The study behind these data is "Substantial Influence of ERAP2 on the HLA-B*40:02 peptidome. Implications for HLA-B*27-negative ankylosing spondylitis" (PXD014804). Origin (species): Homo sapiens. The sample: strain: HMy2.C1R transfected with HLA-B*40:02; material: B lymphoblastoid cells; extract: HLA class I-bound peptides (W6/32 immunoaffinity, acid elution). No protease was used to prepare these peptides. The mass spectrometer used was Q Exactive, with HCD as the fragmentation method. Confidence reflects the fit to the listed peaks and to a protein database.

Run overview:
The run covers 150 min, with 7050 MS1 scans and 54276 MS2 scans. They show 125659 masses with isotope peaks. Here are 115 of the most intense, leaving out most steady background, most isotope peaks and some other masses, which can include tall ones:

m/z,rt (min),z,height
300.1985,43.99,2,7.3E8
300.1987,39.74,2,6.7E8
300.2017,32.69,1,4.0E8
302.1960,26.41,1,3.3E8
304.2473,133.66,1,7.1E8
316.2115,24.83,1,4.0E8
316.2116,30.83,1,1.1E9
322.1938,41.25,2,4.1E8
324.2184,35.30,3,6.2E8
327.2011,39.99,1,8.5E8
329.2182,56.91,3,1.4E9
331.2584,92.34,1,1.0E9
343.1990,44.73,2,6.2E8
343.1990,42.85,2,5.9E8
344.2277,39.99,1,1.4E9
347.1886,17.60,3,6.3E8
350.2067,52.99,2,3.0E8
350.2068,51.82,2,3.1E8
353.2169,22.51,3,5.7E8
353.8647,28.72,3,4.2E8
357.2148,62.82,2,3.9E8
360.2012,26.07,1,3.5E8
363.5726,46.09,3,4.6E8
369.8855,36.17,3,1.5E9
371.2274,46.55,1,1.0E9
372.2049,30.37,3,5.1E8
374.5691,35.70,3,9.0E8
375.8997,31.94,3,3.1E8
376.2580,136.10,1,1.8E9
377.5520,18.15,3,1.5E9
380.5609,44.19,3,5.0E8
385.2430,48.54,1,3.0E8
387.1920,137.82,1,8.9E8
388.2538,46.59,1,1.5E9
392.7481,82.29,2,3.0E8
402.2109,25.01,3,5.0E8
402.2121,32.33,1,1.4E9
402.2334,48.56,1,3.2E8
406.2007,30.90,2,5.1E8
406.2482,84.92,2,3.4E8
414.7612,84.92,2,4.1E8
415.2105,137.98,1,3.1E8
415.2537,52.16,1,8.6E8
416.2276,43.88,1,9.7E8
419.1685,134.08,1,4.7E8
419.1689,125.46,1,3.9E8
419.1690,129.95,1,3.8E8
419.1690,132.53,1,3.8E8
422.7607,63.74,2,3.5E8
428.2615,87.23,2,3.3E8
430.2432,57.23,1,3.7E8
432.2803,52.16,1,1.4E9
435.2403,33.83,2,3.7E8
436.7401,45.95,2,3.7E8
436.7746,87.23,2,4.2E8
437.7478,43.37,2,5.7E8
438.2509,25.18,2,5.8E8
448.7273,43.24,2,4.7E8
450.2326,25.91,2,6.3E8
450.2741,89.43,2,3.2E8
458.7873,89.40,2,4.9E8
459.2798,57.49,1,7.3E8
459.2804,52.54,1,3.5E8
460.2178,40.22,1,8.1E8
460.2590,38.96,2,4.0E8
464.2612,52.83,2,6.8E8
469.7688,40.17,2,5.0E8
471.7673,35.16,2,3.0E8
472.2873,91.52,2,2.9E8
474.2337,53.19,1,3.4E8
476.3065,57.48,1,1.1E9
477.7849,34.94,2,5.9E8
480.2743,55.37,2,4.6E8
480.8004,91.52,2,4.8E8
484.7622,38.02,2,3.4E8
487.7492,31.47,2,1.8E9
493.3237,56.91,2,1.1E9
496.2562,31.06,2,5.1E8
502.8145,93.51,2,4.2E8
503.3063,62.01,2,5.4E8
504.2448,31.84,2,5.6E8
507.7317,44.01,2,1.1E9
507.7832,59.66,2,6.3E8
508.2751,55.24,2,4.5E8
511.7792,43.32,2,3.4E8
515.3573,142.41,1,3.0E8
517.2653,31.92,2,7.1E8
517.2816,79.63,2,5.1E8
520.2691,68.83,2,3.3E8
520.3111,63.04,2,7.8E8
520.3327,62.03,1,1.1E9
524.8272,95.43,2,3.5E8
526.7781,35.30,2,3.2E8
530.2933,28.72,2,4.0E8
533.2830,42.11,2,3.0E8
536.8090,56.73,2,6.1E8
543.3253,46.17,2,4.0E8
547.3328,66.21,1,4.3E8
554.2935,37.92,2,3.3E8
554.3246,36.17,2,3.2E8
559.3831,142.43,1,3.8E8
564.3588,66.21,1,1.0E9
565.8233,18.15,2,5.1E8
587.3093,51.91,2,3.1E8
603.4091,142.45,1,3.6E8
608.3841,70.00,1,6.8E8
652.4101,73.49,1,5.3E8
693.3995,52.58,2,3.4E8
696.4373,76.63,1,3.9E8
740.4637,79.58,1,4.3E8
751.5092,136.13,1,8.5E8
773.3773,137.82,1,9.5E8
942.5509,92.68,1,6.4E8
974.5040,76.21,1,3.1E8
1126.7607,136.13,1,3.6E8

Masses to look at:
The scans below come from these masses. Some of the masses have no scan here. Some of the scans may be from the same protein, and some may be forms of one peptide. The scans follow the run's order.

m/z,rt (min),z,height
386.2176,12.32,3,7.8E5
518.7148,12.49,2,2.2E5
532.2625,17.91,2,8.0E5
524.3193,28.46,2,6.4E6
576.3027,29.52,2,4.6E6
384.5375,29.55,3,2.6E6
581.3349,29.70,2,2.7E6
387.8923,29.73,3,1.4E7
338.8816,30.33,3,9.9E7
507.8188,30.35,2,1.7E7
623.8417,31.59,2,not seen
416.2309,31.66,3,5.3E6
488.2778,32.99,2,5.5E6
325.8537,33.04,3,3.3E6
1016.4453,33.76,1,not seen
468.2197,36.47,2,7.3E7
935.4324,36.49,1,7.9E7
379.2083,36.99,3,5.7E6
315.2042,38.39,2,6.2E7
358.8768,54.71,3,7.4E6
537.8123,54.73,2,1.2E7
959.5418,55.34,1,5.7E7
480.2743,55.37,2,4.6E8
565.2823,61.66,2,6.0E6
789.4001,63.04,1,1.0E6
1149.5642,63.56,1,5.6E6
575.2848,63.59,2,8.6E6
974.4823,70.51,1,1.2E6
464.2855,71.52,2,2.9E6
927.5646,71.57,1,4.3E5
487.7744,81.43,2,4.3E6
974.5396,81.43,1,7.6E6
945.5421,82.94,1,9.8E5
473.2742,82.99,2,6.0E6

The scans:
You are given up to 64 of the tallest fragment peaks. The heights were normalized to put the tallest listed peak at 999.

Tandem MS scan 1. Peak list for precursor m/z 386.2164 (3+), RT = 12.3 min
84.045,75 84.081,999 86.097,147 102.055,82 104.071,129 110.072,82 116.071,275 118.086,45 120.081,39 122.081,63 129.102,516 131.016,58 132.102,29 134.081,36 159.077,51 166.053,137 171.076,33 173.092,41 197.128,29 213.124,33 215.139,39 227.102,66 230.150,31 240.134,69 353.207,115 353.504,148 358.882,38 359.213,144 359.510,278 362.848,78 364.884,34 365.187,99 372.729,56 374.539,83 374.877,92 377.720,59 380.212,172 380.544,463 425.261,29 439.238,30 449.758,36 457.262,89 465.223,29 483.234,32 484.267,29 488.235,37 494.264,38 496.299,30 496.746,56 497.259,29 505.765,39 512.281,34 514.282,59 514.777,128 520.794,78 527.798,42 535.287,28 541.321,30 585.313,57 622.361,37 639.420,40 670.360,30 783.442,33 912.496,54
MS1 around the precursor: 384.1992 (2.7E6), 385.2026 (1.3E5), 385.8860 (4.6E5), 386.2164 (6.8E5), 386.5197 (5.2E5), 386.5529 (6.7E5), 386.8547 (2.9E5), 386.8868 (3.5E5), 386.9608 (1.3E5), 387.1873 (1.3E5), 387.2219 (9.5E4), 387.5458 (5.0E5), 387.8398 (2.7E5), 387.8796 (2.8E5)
Best hit: KDYKKKLSM[Oxidation] - 99%
Fragment matches: 166.053 -> y1 | 494.264 -> y4 | 622.361 -> y5 | 457.262 -> y7++ | 514.777 -> y8++ | 535.287 -> b4 | 496.299 -> b8++ | 102.055 -> y1-CH4SO | 425.261 -> y7-CH4SO++ | 505.765 -> y8-H2O++ | 227.102 -> b2-NH3 | 364.884 -> prec-CH4SO+++ | 380.212 -> prec-H2O+++ | 380.544 -> prec-NH3+++ | 84.081 -> immonium K-NH3 | 86.097 -> immonium L/I

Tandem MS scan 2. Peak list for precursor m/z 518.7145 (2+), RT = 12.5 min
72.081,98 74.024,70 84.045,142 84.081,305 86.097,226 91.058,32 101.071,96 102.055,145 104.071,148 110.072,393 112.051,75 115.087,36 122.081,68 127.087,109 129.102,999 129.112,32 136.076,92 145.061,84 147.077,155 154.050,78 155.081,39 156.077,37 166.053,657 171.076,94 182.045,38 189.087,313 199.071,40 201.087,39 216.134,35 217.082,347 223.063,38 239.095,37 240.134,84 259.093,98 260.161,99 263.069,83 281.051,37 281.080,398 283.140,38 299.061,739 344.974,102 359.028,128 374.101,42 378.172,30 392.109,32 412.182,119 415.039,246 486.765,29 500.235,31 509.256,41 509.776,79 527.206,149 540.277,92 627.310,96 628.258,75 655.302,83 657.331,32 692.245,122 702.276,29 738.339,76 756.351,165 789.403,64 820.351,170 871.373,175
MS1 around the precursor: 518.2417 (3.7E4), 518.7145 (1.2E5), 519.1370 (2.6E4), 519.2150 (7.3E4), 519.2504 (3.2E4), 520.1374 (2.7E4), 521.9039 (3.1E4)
Best hit: SEKPNAEDM[Oxidation] - 99%
Fragment matches: 166.053 -> y1 | 281.080 -> y2 | 820.351 -> y7 | 217.082 -> b2 | 627.310 -> b6 | 756.351 -> b7 | 871.373 -> b8 | 263.069 -> y2-H2O | 392.109 -> y3-H2O | 628.258 -> y6-CH4SO | 199.071 -> b2-H2O | 738.339 -> b7-H2O | 189.087 -> a2 | 283.140 -> internal PNA | 412.182 -> internal PNAE | 527.206 -> internal PNAED | 84.045 -> immonium E-H2O | 84.081 -> immonium K-NH3 | 102.055 -> immonium E

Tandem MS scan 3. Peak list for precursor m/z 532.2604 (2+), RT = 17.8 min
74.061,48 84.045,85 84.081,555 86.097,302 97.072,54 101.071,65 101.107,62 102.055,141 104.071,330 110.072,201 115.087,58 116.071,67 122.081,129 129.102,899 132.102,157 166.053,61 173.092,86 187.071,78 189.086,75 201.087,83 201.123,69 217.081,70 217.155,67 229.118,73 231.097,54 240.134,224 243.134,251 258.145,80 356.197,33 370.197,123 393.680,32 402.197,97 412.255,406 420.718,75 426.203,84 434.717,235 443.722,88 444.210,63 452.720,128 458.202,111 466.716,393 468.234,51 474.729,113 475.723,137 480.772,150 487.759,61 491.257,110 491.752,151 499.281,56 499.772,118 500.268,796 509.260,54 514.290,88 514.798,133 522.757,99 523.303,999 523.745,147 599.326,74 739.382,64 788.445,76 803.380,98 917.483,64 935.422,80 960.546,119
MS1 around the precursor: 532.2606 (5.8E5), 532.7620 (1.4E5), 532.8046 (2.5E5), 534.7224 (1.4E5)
Best hit: KERANGM[Oxidation]EL - 90%
Fragment matches: 132.102 -> y1 | 935.422 -> y8 | 258.145 -> b2 | 599.326 -> b5 | 803.380 -> b7 | 402.197 -> b7++ | 466.716 -> b8++ | 243.134 -> y2-H2O | 240.134 -> b2-H2O | 739.382 -> b7-CH4SO | 393.680 -> b7-NH3++ | 458.202 -> b8-NH3++ | 101.107 -> a1 | 523.745 -> prec-NH3++ | 84.045 -> immonium E-H2O | 84.081 -> immonium K-NH3 | 86.097 -> immonium L/I | 102.055 -> immonium E

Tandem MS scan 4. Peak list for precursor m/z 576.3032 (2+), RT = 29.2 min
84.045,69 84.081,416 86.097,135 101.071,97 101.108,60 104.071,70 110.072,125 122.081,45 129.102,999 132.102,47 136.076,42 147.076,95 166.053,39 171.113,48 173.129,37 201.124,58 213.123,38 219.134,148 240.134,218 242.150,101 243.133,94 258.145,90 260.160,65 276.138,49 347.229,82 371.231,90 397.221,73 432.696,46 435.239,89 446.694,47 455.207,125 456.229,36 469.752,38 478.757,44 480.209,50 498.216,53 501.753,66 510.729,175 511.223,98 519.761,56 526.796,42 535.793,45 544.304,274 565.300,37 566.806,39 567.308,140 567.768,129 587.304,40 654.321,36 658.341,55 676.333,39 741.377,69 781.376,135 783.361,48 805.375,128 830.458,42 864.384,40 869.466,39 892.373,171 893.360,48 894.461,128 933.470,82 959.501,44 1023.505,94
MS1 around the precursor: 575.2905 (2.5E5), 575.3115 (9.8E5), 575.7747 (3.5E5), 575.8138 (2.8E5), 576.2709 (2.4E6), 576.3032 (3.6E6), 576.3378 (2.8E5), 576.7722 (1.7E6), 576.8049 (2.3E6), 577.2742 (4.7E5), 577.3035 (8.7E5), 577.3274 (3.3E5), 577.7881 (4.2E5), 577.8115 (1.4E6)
Best hit: KEISEAM[Oxidation]KSL - 99%
Fragment matches: 132.102 -> y1 | 219.134 -> y2 | 347.229 -> y3 | 565.300 -> y5 | 781.376 -> y7 | 894.461 -> y8 | 1023.505 -> y9 | 258.145 -> b2 | 371.231 -> b3 | 587.304 -> b5 | 658.341 -> b6 | 805.375 -> b7 | 933.470 -> b8 | 201.124 -> y2-H2O | 676.333 -> y6-H2O | 830.458 -> y8-CH4SO | 959.501 -> y9-CH4SO | 240.134 -> b2-H2O | 741.377 -> b7-CH4SO | 501.753 -> b9-H2O++ | 101.108 -> a1 | 544.304 -> prec-CH4SO++ | 84.045 -> immonium E-H2O | 84.081 -> immonium K-NH3 | 86.097 -> immonium L/I

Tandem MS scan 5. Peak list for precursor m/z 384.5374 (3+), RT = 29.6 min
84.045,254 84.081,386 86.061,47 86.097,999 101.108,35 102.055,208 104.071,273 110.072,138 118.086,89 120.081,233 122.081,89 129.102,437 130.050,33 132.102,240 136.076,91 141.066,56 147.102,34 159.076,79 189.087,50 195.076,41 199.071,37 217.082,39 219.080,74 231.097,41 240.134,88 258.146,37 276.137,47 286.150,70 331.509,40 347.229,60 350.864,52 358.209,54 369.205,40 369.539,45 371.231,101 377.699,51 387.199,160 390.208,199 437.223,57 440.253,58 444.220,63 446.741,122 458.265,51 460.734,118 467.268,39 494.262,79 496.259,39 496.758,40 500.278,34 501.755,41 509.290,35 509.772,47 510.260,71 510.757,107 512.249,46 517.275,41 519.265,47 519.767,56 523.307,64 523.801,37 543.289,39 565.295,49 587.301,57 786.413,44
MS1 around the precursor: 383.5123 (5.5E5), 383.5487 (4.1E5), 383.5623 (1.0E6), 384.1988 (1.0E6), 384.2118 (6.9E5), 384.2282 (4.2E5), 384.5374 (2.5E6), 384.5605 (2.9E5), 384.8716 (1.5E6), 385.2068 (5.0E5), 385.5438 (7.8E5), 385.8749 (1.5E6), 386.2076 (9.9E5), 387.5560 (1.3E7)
The same neutral mass as scan 4, in a different charge state and at about the same time. Recurring here: that scan's b2, b3, b5, y1, y3 and y5.
Best hit: KEISEAM[Oxidation]KSL - 99%
Fragment matches: 132.102 -> y1 | 347.229 -> y3 | 494.262 -> y4 | 565.295 -> y5 | 512.249 -> y9++ | 258.146 -> b2 | 371.231 -> b3 | 458.265 -> b4 | 587.301 -> b5 | 510.757 -> b9++ | 240.134 -> b2-H2O | 440.253 -> b4-H2O | 501.755 -> b9-H2O++ | 101.108 -> a1 | 84.045 -> immonium E-H2O | 84.081 -> immonium K-NH3 | 86.097 -> immonium L/I | 102.055 -> immonium E

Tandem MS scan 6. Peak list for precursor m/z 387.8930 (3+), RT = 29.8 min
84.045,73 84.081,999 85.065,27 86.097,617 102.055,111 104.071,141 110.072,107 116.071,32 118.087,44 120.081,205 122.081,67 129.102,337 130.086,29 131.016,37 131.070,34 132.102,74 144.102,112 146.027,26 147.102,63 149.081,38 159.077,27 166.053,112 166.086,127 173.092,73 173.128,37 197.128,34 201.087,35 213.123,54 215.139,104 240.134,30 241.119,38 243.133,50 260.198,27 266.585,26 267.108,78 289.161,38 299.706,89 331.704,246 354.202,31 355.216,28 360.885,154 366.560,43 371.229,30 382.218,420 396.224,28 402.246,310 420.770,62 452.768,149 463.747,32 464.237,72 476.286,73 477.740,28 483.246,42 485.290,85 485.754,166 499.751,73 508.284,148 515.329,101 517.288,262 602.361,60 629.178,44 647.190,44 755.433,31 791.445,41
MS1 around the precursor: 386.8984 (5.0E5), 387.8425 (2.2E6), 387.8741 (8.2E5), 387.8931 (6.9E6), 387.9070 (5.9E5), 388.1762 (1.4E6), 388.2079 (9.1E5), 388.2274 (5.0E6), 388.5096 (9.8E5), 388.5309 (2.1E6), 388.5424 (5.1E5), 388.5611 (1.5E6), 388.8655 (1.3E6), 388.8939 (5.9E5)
Best hit: KELEVRKLM[Oxidation] - 99%
Fragment matches: 166.053 -> y1 | 331.704 -> y5++ | 791.445 -> y6 | 396.224 -> y6++ | 452.768 -> y7++ | 517.288 -> y8++ | 371.229 -> b3 | 215.139 -> y2-CH4SO | 299.706 -> y5-CH4SO++ | 420.770 -> y7-CH4SO++ | 485.290 -> y8-CH4SO++ | 508.284 -> y8-H2O++ | 240.134 -> b2-H2O | 241.119 -> b2-NH3 | 354.202 -> b3-NH3 | 483.246 -> b4-NH3 | 366.560 -> prec-CH4SO+++ | 382.218 -> prec-NH3+++ | 84.045 -> immonium E-H2O | 84.081 -> immonium K-NH3 | 86.097 -> immonium L/I | 102.055 -> immonium E

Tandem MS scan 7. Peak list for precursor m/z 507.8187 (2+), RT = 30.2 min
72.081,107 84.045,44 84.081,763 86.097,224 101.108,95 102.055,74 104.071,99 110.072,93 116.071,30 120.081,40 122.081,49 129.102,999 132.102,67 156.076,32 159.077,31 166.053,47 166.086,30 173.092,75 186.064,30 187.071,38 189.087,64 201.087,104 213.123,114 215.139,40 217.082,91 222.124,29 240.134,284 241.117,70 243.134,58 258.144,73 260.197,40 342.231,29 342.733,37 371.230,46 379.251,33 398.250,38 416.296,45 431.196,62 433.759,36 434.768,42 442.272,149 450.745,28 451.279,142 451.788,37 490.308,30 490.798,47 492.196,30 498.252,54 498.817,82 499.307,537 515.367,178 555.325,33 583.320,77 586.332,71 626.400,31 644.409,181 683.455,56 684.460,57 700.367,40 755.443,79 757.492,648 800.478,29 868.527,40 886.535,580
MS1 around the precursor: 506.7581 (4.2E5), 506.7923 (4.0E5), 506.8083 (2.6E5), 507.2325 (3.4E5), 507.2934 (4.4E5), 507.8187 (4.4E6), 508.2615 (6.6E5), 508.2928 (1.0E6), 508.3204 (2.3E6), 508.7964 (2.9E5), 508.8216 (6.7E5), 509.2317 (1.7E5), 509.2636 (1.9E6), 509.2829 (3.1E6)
Relative to scan 6, this peptide measures about 147.03 Da lighter. The peaks in common include that scan's b3. Moved by the same mass, divided by the ion's charge: scan 6's y6 to 644.409 (y5 here), y7++ to 379.251 (y6++ here).
Best hit: KELEVRKL - 99%
Fragment matches: 132.102 -> y1 | 260.197 -> y2 | 416.296 -> y3 | 515.367 -> y4 | 644.409 -> y5 | 757.492 -> y6 | 379.251 -> y6++ | 886.535 -> y7 | 258.144 -> b2 | 371.230 -> b3 | 755.443 -> b6 | 442.272 -> b7++ | 626.400 -> y5-H2O | 868.527 -> y7-H2O | 434.768 -> y7-H2O++ | 240.134 -> b2-H2O | 241.117 -> b2-NH3 | 433.759 -> b7-NH3++ | 101.108 -> a1 | 498.817 -> prec-H2O++ | 499.307 -> prec-NH3++ | 215.139 -> internal EL-CO | 243.134 -> internal EL | 72.081 -> immonium V | 84.045 -> immonium E-H2O | 84.081 -> immonium K-NH3 | 86.097 -> immonium L/I | 102.055 -> immonium E

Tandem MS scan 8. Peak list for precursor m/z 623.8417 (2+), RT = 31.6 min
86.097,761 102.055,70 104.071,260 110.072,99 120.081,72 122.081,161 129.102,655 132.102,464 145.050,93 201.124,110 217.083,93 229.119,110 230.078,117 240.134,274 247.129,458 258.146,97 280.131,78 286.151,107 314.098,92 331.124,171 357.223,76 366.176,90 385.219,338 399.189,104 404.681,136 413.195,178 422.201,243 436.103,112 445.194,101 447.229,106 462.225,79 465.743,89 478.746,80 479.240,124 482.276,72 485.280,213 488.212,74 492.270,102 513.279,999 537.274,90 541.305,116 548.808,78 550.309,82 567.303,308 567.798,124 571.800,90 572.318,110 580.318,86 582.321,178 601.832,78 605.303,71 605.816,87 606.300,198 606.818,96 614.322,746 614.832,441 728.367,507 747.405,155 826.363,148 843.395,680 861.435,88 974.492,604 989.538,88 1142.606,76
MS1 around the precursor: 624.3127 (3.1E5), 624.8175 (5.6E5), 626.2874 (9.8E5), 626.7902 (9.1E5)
Best hit: KEKNPIKENF - 99%
Fragment matches: 280.131 -> y2 | 537.274 -> y4 | 747.405 -> y6 | 861.435 -> y7 | 989.538 -> y8 | 258.146 -> b2 | 541.305 -> b9++ | 240.134 -> b2-H2O | 482.276 -> b4-H2O | 580.318 -> b5-NH3 | 614.832 -> prec-H2O++ | 86.097 -> immonium L/I | 102.055 -> immonium E | 120.081 -> immonium F

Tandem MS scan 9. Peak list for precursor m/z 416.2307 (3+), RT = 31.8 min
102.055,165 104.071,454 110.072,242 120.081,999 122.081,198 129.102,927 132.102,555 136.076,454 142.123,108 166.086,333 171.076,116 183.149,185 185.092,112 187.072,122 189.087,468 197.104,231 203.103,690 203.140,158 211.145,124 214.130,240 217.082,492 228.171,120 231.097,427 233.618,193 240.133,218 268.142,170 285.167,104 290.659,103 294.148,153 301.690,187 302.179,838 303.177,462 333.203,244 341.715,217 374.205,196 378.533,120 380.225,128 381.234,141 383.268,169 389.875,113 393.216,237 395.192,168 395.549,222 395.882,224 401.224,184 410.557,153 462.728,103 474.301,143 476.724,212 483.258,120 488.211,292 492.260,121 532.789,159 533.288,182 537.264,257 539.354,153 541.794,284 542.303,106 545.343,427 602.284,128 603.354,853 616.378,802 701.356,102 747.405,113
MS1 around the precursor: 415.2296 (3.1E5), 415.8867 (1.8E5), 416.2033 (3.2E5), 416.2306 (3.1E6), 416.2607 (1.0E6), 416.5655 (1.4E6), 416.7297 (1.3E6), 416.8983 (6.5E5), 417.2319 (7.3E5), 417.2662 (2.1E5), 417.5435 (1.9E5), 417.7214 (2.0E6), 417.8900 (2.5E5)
Best hit: KEKNPIKENF - 90%
Fragment matches: 166.086 -> y1 | 537.264 -> y4 | 747.405 -> y6 | 374.205 -> y6++ | 240.133 -> b2-H2O | 483.258 -> b4-NH3 | 290.659 -> b5-NH3++ | 532.789 -> b9-NH3++ | 410.557 -> prec-NH3+++ | 102.055 -> immonium E | 120.081 -> immonium F | 533.288 -> b9-NH3++ isotope

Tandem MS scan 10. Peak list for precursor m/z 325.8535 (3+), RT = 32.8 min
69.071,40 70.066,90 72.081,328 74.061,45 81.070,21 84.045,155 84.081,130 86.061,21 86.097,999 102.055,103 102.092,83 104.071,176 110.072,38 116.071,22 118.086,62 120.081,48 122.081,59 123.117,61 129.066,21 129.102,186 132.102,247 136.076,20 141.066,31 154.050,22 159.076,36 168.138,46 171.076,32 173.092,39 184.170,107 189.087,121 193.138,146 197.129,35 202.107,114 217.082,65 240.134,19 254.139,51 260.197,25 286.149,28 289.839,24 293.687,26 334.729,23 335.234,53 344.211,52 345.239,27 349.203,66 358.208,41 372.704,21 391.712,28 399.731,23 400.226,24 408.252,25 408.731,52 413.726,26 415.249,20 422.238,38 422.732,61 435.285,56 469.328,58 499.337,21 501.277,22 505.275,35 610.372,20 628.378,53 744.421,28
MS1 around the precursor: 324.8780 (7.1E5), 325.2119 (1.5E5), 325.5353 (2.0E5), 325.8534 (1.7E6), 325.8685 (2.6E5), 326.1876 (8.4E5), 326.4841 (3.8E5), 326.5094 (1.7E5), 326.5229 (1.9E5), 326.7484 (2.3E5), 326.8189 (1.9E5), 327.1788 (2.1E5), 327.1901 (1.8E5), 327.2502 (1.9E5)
Best hit: SEKRITEL - 85%; TSLRAVSEL - 10%
Fragment matches for the first candidate: 132.102 -> y1 | 217.082 -> b2 | 173.092 -> b3++ | 501.277 -> b4 | 358.208 -> b6++ | 422.732 -> b7++ | 349.203 -> b6-H2O++ | 413.726 -> b7-H2O++ | 189.087 -> a2 | 499.337 -> internal KRIT | 74.061 -> immonium T | 84.045 -> immonium E-H2O | 84.081 -> immonium K-NH3 | 86.097 -> immonium L/I | 102.055 -> immonium E

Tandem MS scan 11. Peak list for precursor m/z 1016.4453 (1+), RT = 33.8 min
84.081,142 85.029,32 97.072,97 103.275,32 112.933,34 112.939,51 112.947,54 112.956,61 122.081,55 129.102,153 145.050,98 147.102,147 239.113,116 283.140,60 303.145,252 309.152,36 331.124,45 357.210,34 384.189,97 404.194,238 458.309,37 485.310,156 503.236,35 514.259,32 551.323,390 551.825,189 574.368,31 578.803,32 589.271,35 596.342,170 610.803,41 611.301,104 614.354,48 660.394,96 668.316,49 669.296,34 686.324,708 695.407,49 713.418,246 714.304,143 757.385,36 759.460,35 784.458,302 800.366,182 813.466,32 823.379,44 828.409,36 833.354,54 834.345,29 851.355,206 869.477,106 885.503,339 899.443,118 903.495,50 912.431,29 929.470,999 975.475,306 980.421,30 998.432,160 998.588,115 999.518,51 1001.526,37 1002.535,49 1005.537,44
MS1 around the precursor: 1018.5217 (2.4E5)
Best hit: SENPGQTHF - 99%
Fragment matches: 303.145 -> y2 | 404.194 -> y3 | 589.271 -> y5 | 686.324 -> y6 | 800.366 -> y7 | 331.124 -> b3 | 714.304 -> b7 | 851.355 -> b8 | 668.316 -> y6-H2O | 669.296 -> y6-NH3 | 833.354 -> b8-H2O | 834.345 -> b8-NH3 | 998.432 -> prec-H2O | 283.140 -> internal PGQ | 384.189 -> internal PGQT

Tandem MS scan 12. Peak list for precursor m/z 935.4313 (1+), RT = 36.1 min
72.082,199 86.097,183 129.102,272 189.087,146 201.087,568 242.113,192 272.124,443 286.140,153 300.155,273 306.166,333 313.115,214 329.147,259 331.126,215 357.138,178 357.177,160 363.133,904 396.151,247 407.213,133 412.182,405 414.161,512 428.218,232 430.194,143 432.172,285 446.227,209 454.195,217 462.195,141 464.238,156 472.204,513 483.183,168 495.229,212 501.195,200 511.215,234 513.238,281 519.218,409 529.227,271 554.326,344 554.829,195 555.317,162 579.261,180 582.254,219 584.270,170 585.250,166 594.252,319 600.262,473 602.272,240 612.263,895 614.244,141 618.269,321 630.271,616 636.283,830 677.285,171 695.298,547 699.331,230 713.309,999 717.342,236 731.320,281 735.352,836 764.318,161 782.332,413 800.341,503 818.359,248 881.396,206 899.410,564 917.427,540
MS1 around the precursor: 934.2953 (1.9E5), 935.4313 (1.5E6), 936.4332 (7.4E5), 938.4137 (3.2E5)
Best hit: AEVGDGTTSV - 99%
Fragment matches: 306.166 -> y3 | 407.213 -> y4 | 464.238 -> y5 | 579.261 -> y6 | 636.283 -> y7 | 735.352 -> y8 | 201.087 -> b2 | 300.155 -> b3 | 357.177 -> b4 | 472.204 -> b5 | 529.227 -> b6 | 630.271 -> b7 | 731.320 -> b8 | 818.359 -> b9 | 446.227 -> y5-H2O | 618.269 -> y7-H2O | 717.342 -> y8-H2O | 454.195 -> b5-H2O | 511.215 -> b6-H2O | 612.263 -> b7-H2O | 713.309 -> b8-H2O | 800.341 -> b9-H2O | 917.427 -> prec-H2O | 189.087 -> internal TS | 272.124 -> internal VGD | 286.140 -> internal EVG | 329.147 -> internal VGDG | 331.126 -> internal GDGT | 72.082 -> immonium V

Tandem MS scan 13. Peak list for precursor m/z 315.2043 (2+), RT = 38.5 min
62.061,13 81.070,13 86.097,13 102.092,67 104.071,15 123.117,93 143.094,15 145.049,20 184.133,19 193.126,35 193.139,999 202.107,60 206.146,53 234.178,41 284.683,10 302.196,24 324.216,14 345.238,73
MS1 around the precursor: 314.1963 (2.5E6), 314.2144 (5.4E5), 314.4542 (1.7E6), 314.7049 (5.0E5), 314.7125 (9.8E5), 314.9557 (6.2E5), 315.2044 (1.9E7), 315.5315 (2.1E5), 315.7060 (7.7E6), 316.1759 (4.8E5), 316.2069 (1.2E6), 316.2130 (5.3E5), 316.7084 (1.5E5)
Best hit: no confident match

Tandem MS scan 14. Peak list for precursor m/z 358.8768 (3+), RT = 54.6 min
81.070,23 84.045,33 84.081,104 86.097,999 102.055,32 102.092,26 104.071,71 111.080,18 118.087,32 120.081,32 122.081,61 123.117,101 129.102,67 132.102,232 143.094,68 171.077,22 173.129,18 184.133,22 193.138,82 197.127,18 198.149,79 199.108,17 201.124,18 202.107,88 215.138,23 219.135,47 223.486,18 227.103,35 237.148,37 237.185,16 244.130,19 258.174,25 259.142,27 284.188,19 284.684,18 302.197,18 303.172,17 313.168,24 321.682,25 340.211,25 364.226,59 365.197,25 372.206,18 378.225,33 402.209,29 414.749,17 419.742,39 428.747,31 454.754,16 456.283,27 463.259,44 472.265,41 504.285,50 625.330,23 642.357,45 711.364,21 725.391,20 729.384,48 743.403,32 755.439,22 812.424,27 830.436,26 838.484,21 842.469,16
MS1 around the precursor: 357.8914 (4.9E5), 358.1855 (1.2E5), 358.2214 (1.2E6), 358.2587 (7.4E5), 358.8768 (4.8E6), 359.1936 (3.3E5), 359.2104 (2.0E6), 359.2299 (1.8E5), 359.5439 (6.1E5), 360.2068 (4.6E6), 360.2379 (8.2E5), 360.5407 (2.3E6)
Best hit: KDRIEITSL - 99%
Fragment matches: 132.102 -> y1 | 219.135 -> y2 | 244.130 -> b2 | 642.357 -> b5 | 321.682 -> b5++ | 755.439 -> b6 | 378.225 -> b6++ | 428.747 -> b7++ | 472.265 -> b8++ | 201.124 -> y2-H2O | 227.103 -> b2-NH3 | 625.330 -> b5-NH3 | 313.168 -> b5-NH3++ | 838.484 -> b7-H2O | 419.742 -> b7-H2O++ | 463.259 -> b8-H2O++ | 197.127 -> internal IT-H2O | 215.138 -> internal IT | 84.045 -> immonium E-H2O | 84.081 -> immonium K-NH3 | 86.097 -> immonium L/I | 102.055 -> immonium E

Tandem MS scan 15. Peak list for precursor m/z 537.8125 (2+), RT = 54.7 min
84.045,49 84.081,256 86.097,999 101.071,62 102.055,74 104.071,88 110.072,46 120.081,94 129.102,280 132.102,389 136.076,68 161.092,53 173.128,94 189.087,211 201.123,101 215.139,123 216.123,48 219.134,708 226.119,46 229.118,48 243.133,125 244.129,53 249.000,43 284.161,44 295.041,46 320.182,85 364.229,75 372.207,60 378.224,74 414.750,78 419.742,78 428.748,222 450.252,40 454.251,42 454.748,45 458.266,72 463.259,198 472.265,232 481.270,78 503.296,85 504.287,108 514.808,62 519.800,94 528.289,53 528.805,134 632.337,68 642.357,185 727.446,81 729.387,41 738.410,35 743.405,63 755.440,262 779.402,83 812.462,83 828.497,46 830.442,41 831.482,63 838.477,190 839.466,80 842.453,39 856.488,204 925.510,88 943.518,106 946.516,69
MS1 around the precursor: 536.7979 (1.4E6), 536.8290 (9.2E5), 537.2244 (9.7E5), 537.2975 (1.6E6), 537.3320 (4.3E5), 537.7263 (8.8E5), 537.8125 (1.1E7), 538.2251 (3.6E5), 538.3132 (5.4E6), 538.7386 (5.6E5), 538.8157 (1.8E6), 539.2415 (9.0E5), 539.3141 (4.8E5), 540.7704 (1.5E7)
Same neutral mass as scan 14, in a different charge state and at about the same time. The peaks in common include that scan's b2, b5, b6, b6++, b7++, b8++, y1 and y2.
Best hit: KDRIEITSL - 99%
Fragment matches: 132.102 -> y1 | 219.134 -> y2 | 320.182 -> y3 | 946.516 -> y8 | 244.129 -> b2 | 642.357 -> b5 | 755.440 -> b6 | 378.224 -> b6++ | 856.488 -> b7 | 428.748 -> b7++ | 943.518 -> b8 | 472.265 -> b8++ | 201.123 -> y2-H2O | 226.119 -> b2-H2O | 738.410 -> b6-NH3 | 838.477 -> b7-H2O | 839.466 -> b7-NH3 | 419.742 -> b7-H2O++ | 925.510 -> b8-H2O | 463.259 -> b8-H2O++ | 727.446 -> a6 | 828.497 -> a7 | 528.805 -> prec-H2O++ | 161.092 -> internal TS-CO | 189.087 -> internal TS | 215.139 -> internal IT | 243.133 -> internal IE | 84.045 -> immonium E-H2O | 84.081 -> immonium K-NH3 | 86.097 -> immonium L/I | 102.055 -> immonium E

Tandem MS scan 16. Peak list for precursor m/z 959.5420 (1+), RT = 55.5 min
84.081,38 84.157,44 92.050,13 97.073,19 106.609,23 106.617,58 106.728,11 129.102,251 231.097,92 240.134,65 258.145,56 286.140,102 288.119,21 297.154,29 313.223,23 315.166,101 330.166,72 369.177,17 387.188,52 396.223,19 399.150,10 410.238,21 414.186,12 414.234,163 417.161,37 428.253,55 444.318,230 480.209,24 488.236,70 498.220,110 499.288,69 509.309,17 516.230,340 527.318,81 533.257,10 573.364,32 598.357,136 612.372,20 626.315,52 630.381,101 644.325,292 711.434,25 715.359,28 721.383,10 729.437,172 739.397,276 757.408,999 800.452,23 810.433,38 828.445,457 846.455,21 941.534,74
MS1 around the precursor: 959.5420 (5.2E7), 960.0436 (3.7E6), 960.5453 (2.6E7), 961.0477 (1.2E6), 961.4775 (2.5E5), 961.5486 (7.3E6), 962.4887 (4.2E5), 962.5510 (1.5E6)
Best hit: TEVGEKIAL - 99%
Fragment matches: 444.318 -> y4 | 573.364 -> y5 | 630.381 -> y6 | 231.097 -> b2 | 330.166 -> b3 | 387.188 -> b4 | 516.230 -> b5 | 644.325 -> b6 | 757.408 -> b7 | 828.445 -> b8 | 612.372 -> y6-H2O | 711.434 -> y7-H2O | 369.177 -> b4-H2O | 498.220 -> b5-H2O | 626.315 -> b6-H2O | 739.397 -> b7-H2O | 810.433 -> b8-H2O | 488.236 -> a5 | 800.452 -> a8 | 941.534 -> prec-H2O | 240.134 -> internal EK-H2O | 258.145 -> internal EK | 286.140 -> internal EVG | 297.154 -> internal GEK-H2O | 313.223 -> internal KIA | 315.166 -> internal GEK | 414.234 -> internal VGEK | 428.253 -> internal GEKI | 84.081 -> immonium K-NH3

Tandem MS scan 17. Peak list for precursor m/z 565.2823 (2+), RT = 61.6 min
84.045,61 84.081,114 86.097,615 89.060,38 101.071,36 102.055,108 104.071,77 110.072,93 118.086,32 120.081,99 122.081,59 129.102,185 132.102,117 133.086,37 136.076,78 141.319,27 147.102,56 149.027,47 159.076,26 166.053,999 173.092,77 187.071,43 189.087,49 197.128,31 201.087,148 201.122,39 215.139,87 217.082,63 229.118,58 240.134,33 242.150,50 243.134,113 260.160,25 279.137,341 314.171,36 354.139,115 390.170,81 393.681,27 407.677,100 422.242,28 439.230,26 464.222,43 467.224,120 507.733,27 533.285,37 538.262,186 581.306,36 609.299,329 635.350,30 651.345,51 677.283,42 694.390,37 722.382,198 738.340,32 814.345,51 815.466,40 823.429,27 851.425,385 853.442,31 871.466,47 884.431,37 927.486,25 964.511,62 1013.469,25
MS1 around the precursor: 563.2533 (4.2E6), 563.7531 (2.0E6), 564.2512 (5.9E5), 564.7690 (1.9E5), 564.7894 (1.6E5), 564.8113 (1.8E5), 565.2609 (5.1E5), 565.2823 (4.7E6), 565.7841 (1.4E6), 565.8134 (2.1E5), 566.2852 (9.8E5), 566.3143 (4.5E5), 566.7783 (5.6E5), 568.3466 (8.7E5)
Best hit: SEHLAAIEIM[Oxidation] - 99%
Fragment matches: 166.053 -> y1 | 279.137 -> y2 | 217.082 -> b2 | 354.139 -> b3 | 467.224 -> b4 | 538.262 -> b5 | 609.299 -> b6 | 722.382 -> b7 | 851.425 -> b8 | 964.511 -> b9 | 215.139 -> y2-CH4SO | 390.170 -> y3-H2O | 189.087 -> a2 | 439.230 -> a4 | 581.306 -> a6 | 694.390 -> a7 | 823.429 -> a8 | 533.285 -> prec-CH4SO++ | 243.134 -> internal IE | 314.171 -> internal AIE | 84.045 -> immonium E-H2O | 86.097 -> immonium L/I | 102.055 -> immonium E | 110.072 -> immonium H

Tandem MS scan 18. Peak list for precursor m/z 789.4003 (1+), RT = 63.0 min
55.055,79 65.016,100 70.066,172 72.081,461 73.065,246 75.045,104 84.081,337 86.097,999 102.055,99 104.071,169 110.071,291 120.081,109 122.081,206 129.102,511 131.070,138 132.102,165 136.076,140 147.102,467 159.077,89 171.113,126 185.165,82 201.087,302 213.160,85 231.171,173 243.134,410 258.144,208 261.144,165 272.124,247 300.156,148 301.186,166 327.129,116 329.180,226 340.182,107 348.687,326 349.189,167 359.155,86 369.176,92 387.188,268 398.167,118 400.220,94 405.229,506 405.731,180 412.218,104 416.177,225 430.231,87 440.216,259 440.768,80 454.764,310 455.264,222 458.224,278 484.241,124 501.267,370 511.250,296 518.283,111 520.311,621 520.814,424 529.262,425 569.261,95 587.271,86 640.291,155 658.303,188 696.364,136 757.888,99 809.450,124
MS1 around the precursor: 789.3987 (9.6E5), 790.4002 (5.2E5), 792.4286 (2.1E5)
Best hit: AEASGLEL - 98%
Fragment matches: 132.102 -> y1 | 261.144 -> y2 | 518.283 -> y5 | 201.087 -> b2 | 272.124 -> b3 | 359.155 -> b4 | 416.177 -> b5 | 529.262 -> b6 | 658.303 -> b7 | 243.134 -> y2-H2O | 398.167 -> b5-H2O | 511.250 -> b6-H2O | 640.291 -> b7-H2O | 501.267 -> a6 | 258.144 -> internal SGL | 300.156 -> internal GLE | 329.180 -> internal ASGL | 387.188 -> internal SGLE | 86.097 -> immonium L/I | 102.055 -> immonium E

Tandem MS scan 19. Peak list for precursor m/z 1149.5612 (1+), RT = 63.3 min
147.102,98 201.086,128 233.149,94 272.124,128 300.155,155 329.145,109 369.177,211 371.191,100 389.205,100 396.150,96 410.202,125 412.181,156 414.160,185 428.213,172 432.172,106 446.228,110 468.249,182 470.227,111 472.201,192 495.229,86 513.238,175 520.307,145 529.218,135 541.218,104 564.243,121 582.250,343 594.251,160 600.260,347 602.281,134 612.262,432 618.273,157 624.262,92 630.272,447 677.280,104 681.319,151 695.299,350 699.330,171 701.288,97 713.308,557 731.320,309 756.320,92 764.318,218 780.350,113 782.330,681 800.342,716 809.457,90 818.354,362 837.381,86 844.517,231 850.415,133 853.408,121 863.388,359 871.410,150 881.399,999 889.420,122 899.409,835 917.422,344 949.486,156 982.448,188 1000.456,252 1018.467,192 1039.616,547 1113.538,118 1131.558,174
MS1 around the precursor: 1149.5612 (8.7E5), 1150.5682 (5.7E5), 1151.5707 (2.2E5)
Compared with scan 12, this peptide measures about 214.13 Da heavier. Shared peaks include that scan's b2, b3, b5, b7, b8 and b9. Shifted by that mass: scan 12's y7 to 850.415 (y9 here), y8 to 949.486 (y10 here).
Best hit: AEVGDGTTSVTL - 99%
Fragment matches: 233.149 -> y2 | 850.415 -> y9 | 949.486 -> y10 | 201.086 -> b2 | 300.155 -> b3 | 472.201 -> b5 | 630.272 -> b7 | 731.320 -> b8 | 818.354 -> b9 | 917.422 -> b10 | 1018.467 -> b11 | 612.262 -> b7-H2O | 713.308 -> b8-H2O | 800.342 -> b9-H2O | 899.409 -> b10-H2O | 1000.456 -> b11-H2O | 602.281 -> a7 | 889.420 -> a10 | 1131.558 -> prec-H2O | 272.124 -> internal VGD | 329.145 -> internal VGDG | 389.205 -> internal TTSV

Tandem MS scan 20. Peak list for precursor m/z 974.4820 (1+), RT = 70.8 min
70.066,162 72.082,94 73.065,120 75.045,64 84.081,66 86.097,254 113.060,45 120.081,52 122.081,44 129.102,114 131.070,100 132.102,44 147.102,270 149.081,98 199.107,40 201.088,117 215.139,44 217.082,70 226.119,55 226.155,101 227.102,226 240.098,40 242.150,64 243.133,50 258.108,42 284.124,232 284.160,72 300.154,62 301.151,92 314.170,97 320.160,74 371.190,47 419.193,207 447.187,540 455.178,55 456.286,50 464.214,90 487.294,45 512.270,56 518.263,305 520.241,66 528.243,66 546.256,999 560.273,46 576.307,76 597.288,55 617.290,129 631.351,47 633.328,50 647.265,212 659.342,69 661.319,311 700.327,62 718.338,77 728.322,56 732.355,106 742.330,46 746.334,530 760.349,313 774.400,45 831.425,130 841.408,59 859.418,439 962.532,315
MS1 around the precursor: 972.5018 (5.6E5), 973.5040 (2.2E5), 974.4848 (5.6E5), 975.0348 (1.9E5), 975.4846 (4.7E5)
Best hit: AEIPEGYVP - 99%
Fragment matches: 215.139 -> y2 | 661.319 -> y6 | 774.400 -> y7 | 201.088 -> b2 | 314.170 -> b3 | 597.288 -> b6 | 760.349 -> b7 | 859.418 -> b8 | 546.256 -> y5-H2O | 841.408 -> b8-H2O | 732.355 -> a7 | 831.425 -> a8 | 284.124 -> internal PEG | 320.160 -> internal GYV | 447.187 -> internal PEGY | 70.066 -> immonium P | 72.082 -> immonium V | 86.097 -> immonium L/I

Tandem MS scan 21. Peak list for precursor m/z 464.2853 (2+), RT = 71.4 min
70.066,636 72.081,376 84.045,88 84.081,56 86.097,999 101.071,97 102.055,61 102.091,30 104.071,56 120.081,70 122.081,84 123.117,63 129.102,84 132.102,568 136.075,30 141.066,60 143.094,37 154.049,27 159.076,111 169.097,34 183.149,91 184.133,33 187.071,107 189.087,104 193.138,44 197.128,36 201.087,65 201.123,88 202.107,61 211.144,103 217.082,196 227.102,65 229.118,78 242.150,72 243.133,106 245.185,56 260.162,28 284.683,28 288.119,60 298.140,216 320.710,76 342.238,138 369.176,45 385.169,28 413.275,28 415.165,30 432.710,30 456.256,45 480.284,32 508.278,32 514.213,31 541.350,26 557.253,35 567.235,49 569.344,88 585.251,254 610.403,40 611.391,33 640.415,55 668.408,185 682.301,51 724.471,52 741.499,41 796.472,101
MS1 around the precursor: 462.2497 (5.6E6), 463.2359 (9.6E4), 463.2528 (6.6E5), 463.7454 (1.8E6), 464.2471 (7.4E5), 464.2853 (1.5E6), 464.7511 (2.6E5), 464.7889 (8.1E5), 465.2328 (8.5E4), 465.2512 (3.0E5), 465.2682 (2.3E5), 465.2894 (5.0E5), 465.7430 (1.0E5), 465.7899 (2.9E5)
Best hit: GEIRIVQL - 98%
Fragment matches: 132.102 -> y1 | 260.162 -> y2 | 741.499 -> y6 | 187.071 -> b2 | 456.256 -> b4 | 569.344 -> b5 | 668.408 -> b6 | 796.472 -> b7 | 242.150 -> y2-H2O | 243.133 -> y2-NH3 | 611.391 -> y5-NH3 | 724.471 -> y6-NH3 | 159.076 -> a2 | 541.350 -> a5 | 640.415 -> a6 | 72.081 -> immonium V | 84.045 -> immonium E-H2O | 86.097 -> immonium L/I | 101.071 -> immonium Q | 102.055 -> immonium E
Another precursor seems to contribute: SEAPEAPLL (2+, m/z 463.75): 217.082 -> b2 | 245.185 -> y2 | 288.119 -> b3 | 342.238 -> y3 | 385.169 -> b4 | 413.275 -> y4 | 514.213 -> b5 | 585.251 -> b6 | 682.301 -> b7

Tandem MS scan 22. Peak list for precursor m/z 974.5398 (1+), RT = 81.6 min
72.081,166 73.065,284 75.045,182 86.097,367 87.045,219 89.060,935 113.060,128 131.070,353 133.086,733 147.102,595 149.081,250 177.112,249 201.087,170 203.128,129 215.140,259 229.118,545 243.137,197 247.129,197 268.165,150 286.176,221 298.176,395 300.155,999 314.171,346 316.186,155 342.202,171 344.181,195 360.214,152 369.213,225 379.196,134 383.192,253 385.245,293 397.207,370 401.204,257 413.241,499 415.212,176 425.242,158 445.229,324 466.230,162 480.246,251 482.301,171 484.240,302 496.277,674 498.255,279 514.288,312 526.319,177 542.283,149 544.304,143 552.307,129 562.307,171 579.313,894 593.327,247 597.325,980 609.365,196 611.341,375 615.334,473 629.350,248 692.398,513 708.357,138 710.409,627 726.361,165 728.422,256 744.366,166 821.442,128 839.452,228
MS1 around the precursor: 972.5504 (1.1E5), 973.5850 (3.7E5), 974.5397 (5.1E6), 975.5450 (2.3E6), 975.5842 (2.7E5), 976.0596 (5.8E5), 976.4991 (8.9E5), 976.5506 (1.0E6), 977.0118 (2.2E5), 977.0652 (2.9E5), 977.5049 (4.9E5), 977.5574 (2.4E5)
Best hit: VEALTTLEV - 98%
Fragment matches: 247.129 -> y2 | 360.214 -> y3 | 562.307 -> y5 | 229.118 -> b2 | 300.155 -> b3 | 413.241 -> b4 | 514.288 -> b5 | 615.334 -> b6 | 728.422 -> b7 | 342.202 -> y3-H2O | 496.277 -> b5-H2O | 597.325 -> b6-H2O | 710.409 -> b7-H2O | 839.452 -> b8-H2O | 385.245 -> a4 | 268.165 -> internal ALT-H2O | 286.176 -> internal ALT | 298.176 -> internal LTT-H2O | 314.171 -> internal EAL | 316.186 -> internal LTT | 344.181 -> internal TLE | 445.229 -> internal TTLE | 72.081 -> immonium V | 86.097 -> immonium L/I

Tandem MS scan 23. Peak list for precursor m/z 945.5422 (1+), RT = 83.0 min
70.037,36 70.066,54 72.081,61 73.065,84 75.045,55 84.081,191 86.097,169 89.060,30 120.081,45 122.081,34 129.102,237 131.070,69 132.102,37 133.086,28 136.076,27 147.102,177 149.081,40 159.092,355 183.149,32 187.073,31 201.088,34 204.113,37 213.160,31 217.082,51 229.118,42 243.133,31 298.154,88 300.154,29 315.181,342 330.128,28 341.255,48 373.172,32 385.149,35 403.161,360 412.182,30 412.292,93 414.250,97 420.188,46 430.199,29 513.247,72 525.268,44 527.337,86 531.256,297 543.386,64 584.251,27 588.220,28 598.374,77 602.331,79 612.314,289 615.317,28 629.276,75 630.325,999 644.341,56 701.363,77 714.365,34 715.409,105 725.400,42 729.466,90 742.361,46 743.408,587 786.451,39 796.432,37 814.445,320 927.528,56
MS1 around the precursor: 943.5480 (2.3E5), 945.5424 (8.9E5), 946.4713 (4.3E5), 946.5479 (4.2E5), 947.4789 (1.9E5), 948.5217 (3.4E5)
Best hit: TDWKVIAI - 99%
Fragment matches: 132.102 -> y1 | 543.386 -> y5 | 729.466 -> y6 | 217.082 -> b2 | 403.161 -> b3 | 531.256 -> b4 | 630.325 -> b5 | 743.408 -> b6 | 814.445 -> b7 | 513.247 -> b4-H2O | 612.314 -> b5-H2O | 725.400 -> b6-H2O | 796.432 -> b7-H2O | 602.331 -> a5 | 715.409 -> a6 | 786.451 -> a7 | 927.528 -> prec-H2O | 213.160 -> internal VI | 315.181 -> internal WK | 341.255 -> internal KVI | 412.292 -> internal KVIA | 414.250 -> internal WKV | 527.337 -> internal WKVI | 72.081 -> immonium V | 84.081 -> immonium K-NH3 | 86.097 -> immonium L/I | 159.092 -> immonium W

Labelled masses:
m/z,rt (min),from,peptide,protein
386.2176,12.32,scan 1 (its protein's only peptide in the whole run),KDYKKKLSM[Oxidation],HTATSF1 (rests on one peptide)
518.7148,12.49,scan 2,SEKPNAEDM[Oxidation],PRMT1
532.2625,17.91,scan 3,KERANGM[Oxidation]EL,TRA2B
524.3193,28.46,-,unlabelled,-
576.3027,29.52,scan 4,KEISEAM[Oxidation]KSL,NSL1
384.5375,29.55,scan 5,KEISEAM[Oxidation]KSL,NSL1
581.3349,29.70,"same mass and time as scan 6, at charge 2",KELEVRKLM[Oxidation],NDUFB5
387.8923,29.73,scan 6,KELEVRKLM[Oxidation],NDUFB5
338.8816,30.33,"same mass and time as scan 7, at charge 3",KELEVRKL,NDUFB5
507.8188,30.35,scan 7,KELEVRKL,NDUFB5
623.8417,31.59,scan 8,KEKNPIKENF,CCDC125
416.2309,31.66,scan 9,KEKNPIKENF,CCDC125
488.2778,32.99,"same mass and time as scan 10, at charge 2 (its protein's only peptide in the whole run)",SEKRITEL,PIBF1 (rests on one peptide)
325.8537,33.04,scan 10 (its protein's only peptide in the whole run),SEKRITEL,PIBF1 (rests on one peptide)
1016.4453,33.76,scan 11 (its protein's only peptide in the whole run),SENPGQTHF,FBXL3 (rests on one peptide)
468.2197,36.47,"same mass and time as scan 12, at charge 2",AEVGDGTTSV,CCT7
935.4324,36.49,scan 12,AEVGDGTTSV,CCT7
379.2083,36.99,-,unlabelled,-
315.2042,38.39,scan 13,unlabelled,-
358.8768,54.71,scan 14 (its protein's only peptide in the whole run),KDRIEITSL,NUP43 (rests on one peptide)
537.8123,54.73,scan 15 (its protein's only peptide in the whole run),KDRIEITSL,NUP43 (rests on one peptide)
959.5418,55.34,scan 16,TEVGEKIAL,EIF2S3 (or a close relative)
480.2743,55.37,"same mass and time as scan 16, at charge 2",TEVGEKIAL,EIF2S3 (or a close relative)
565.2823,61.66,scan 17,SEHLAAIEIM[Oxidation],EIF2S3 (or a close relative)
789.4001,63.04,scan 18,AEASGLEL,CCDC125
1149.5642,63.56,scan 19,AEVGDGTTSVTL,CCT7
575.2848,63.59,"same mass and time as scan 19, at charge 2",AEVGDGTTSVTL,CCT7
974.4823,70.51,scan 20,AEIPEGYVP,NDUFB5
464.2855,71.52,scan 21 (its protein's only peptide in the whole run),GEIRIVQL,WHR1 (rests on one peptide)
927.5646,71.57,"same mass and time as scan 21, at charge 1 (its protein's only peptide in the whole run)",GEIRIVQL,WHR1 (rests on one peptide)
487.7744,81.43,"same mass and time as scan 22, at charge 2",VEALTTLEV,FAU (or a close relative)
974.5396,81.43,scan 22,VEALTTLEV,FAU (or a close relative)
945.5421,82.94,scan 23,TDWKVIAI,PPA1
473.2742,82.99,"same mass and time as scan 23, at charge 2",TDWKVIAI,PPA1

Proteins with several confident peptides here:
- Scans 6, 7 and 20: 3 peptides of NADH dehydrogenase [ubiquinone] 1 beta subcomplex subunit 5, mitochondrial (NDUFB5, O43674). These scans cover residues 99-107 and 152-160 of its 189 residues.
- Scans 8, 9 and 18: 2 peptides of Coiled-coil domain-containing protein 125 (CCDC125, Q86Z20). These scans cover residues 266-273 and 443-452 of its 511 residues.
- Scans 12 and 19: 2 peptides of T-complex protein 1 subunit eta (CCT7, Q99832). These scans cover residues 88-99 of its 543 residues.
- Scans 16 and 17: 2 peptides of Eukaryotic translation initiation factor 2 subunit 3 (EIF2S3, P41091). These scans cover residues 171-180 and 435-443 of its 472 residues. Each could also come from a close relative.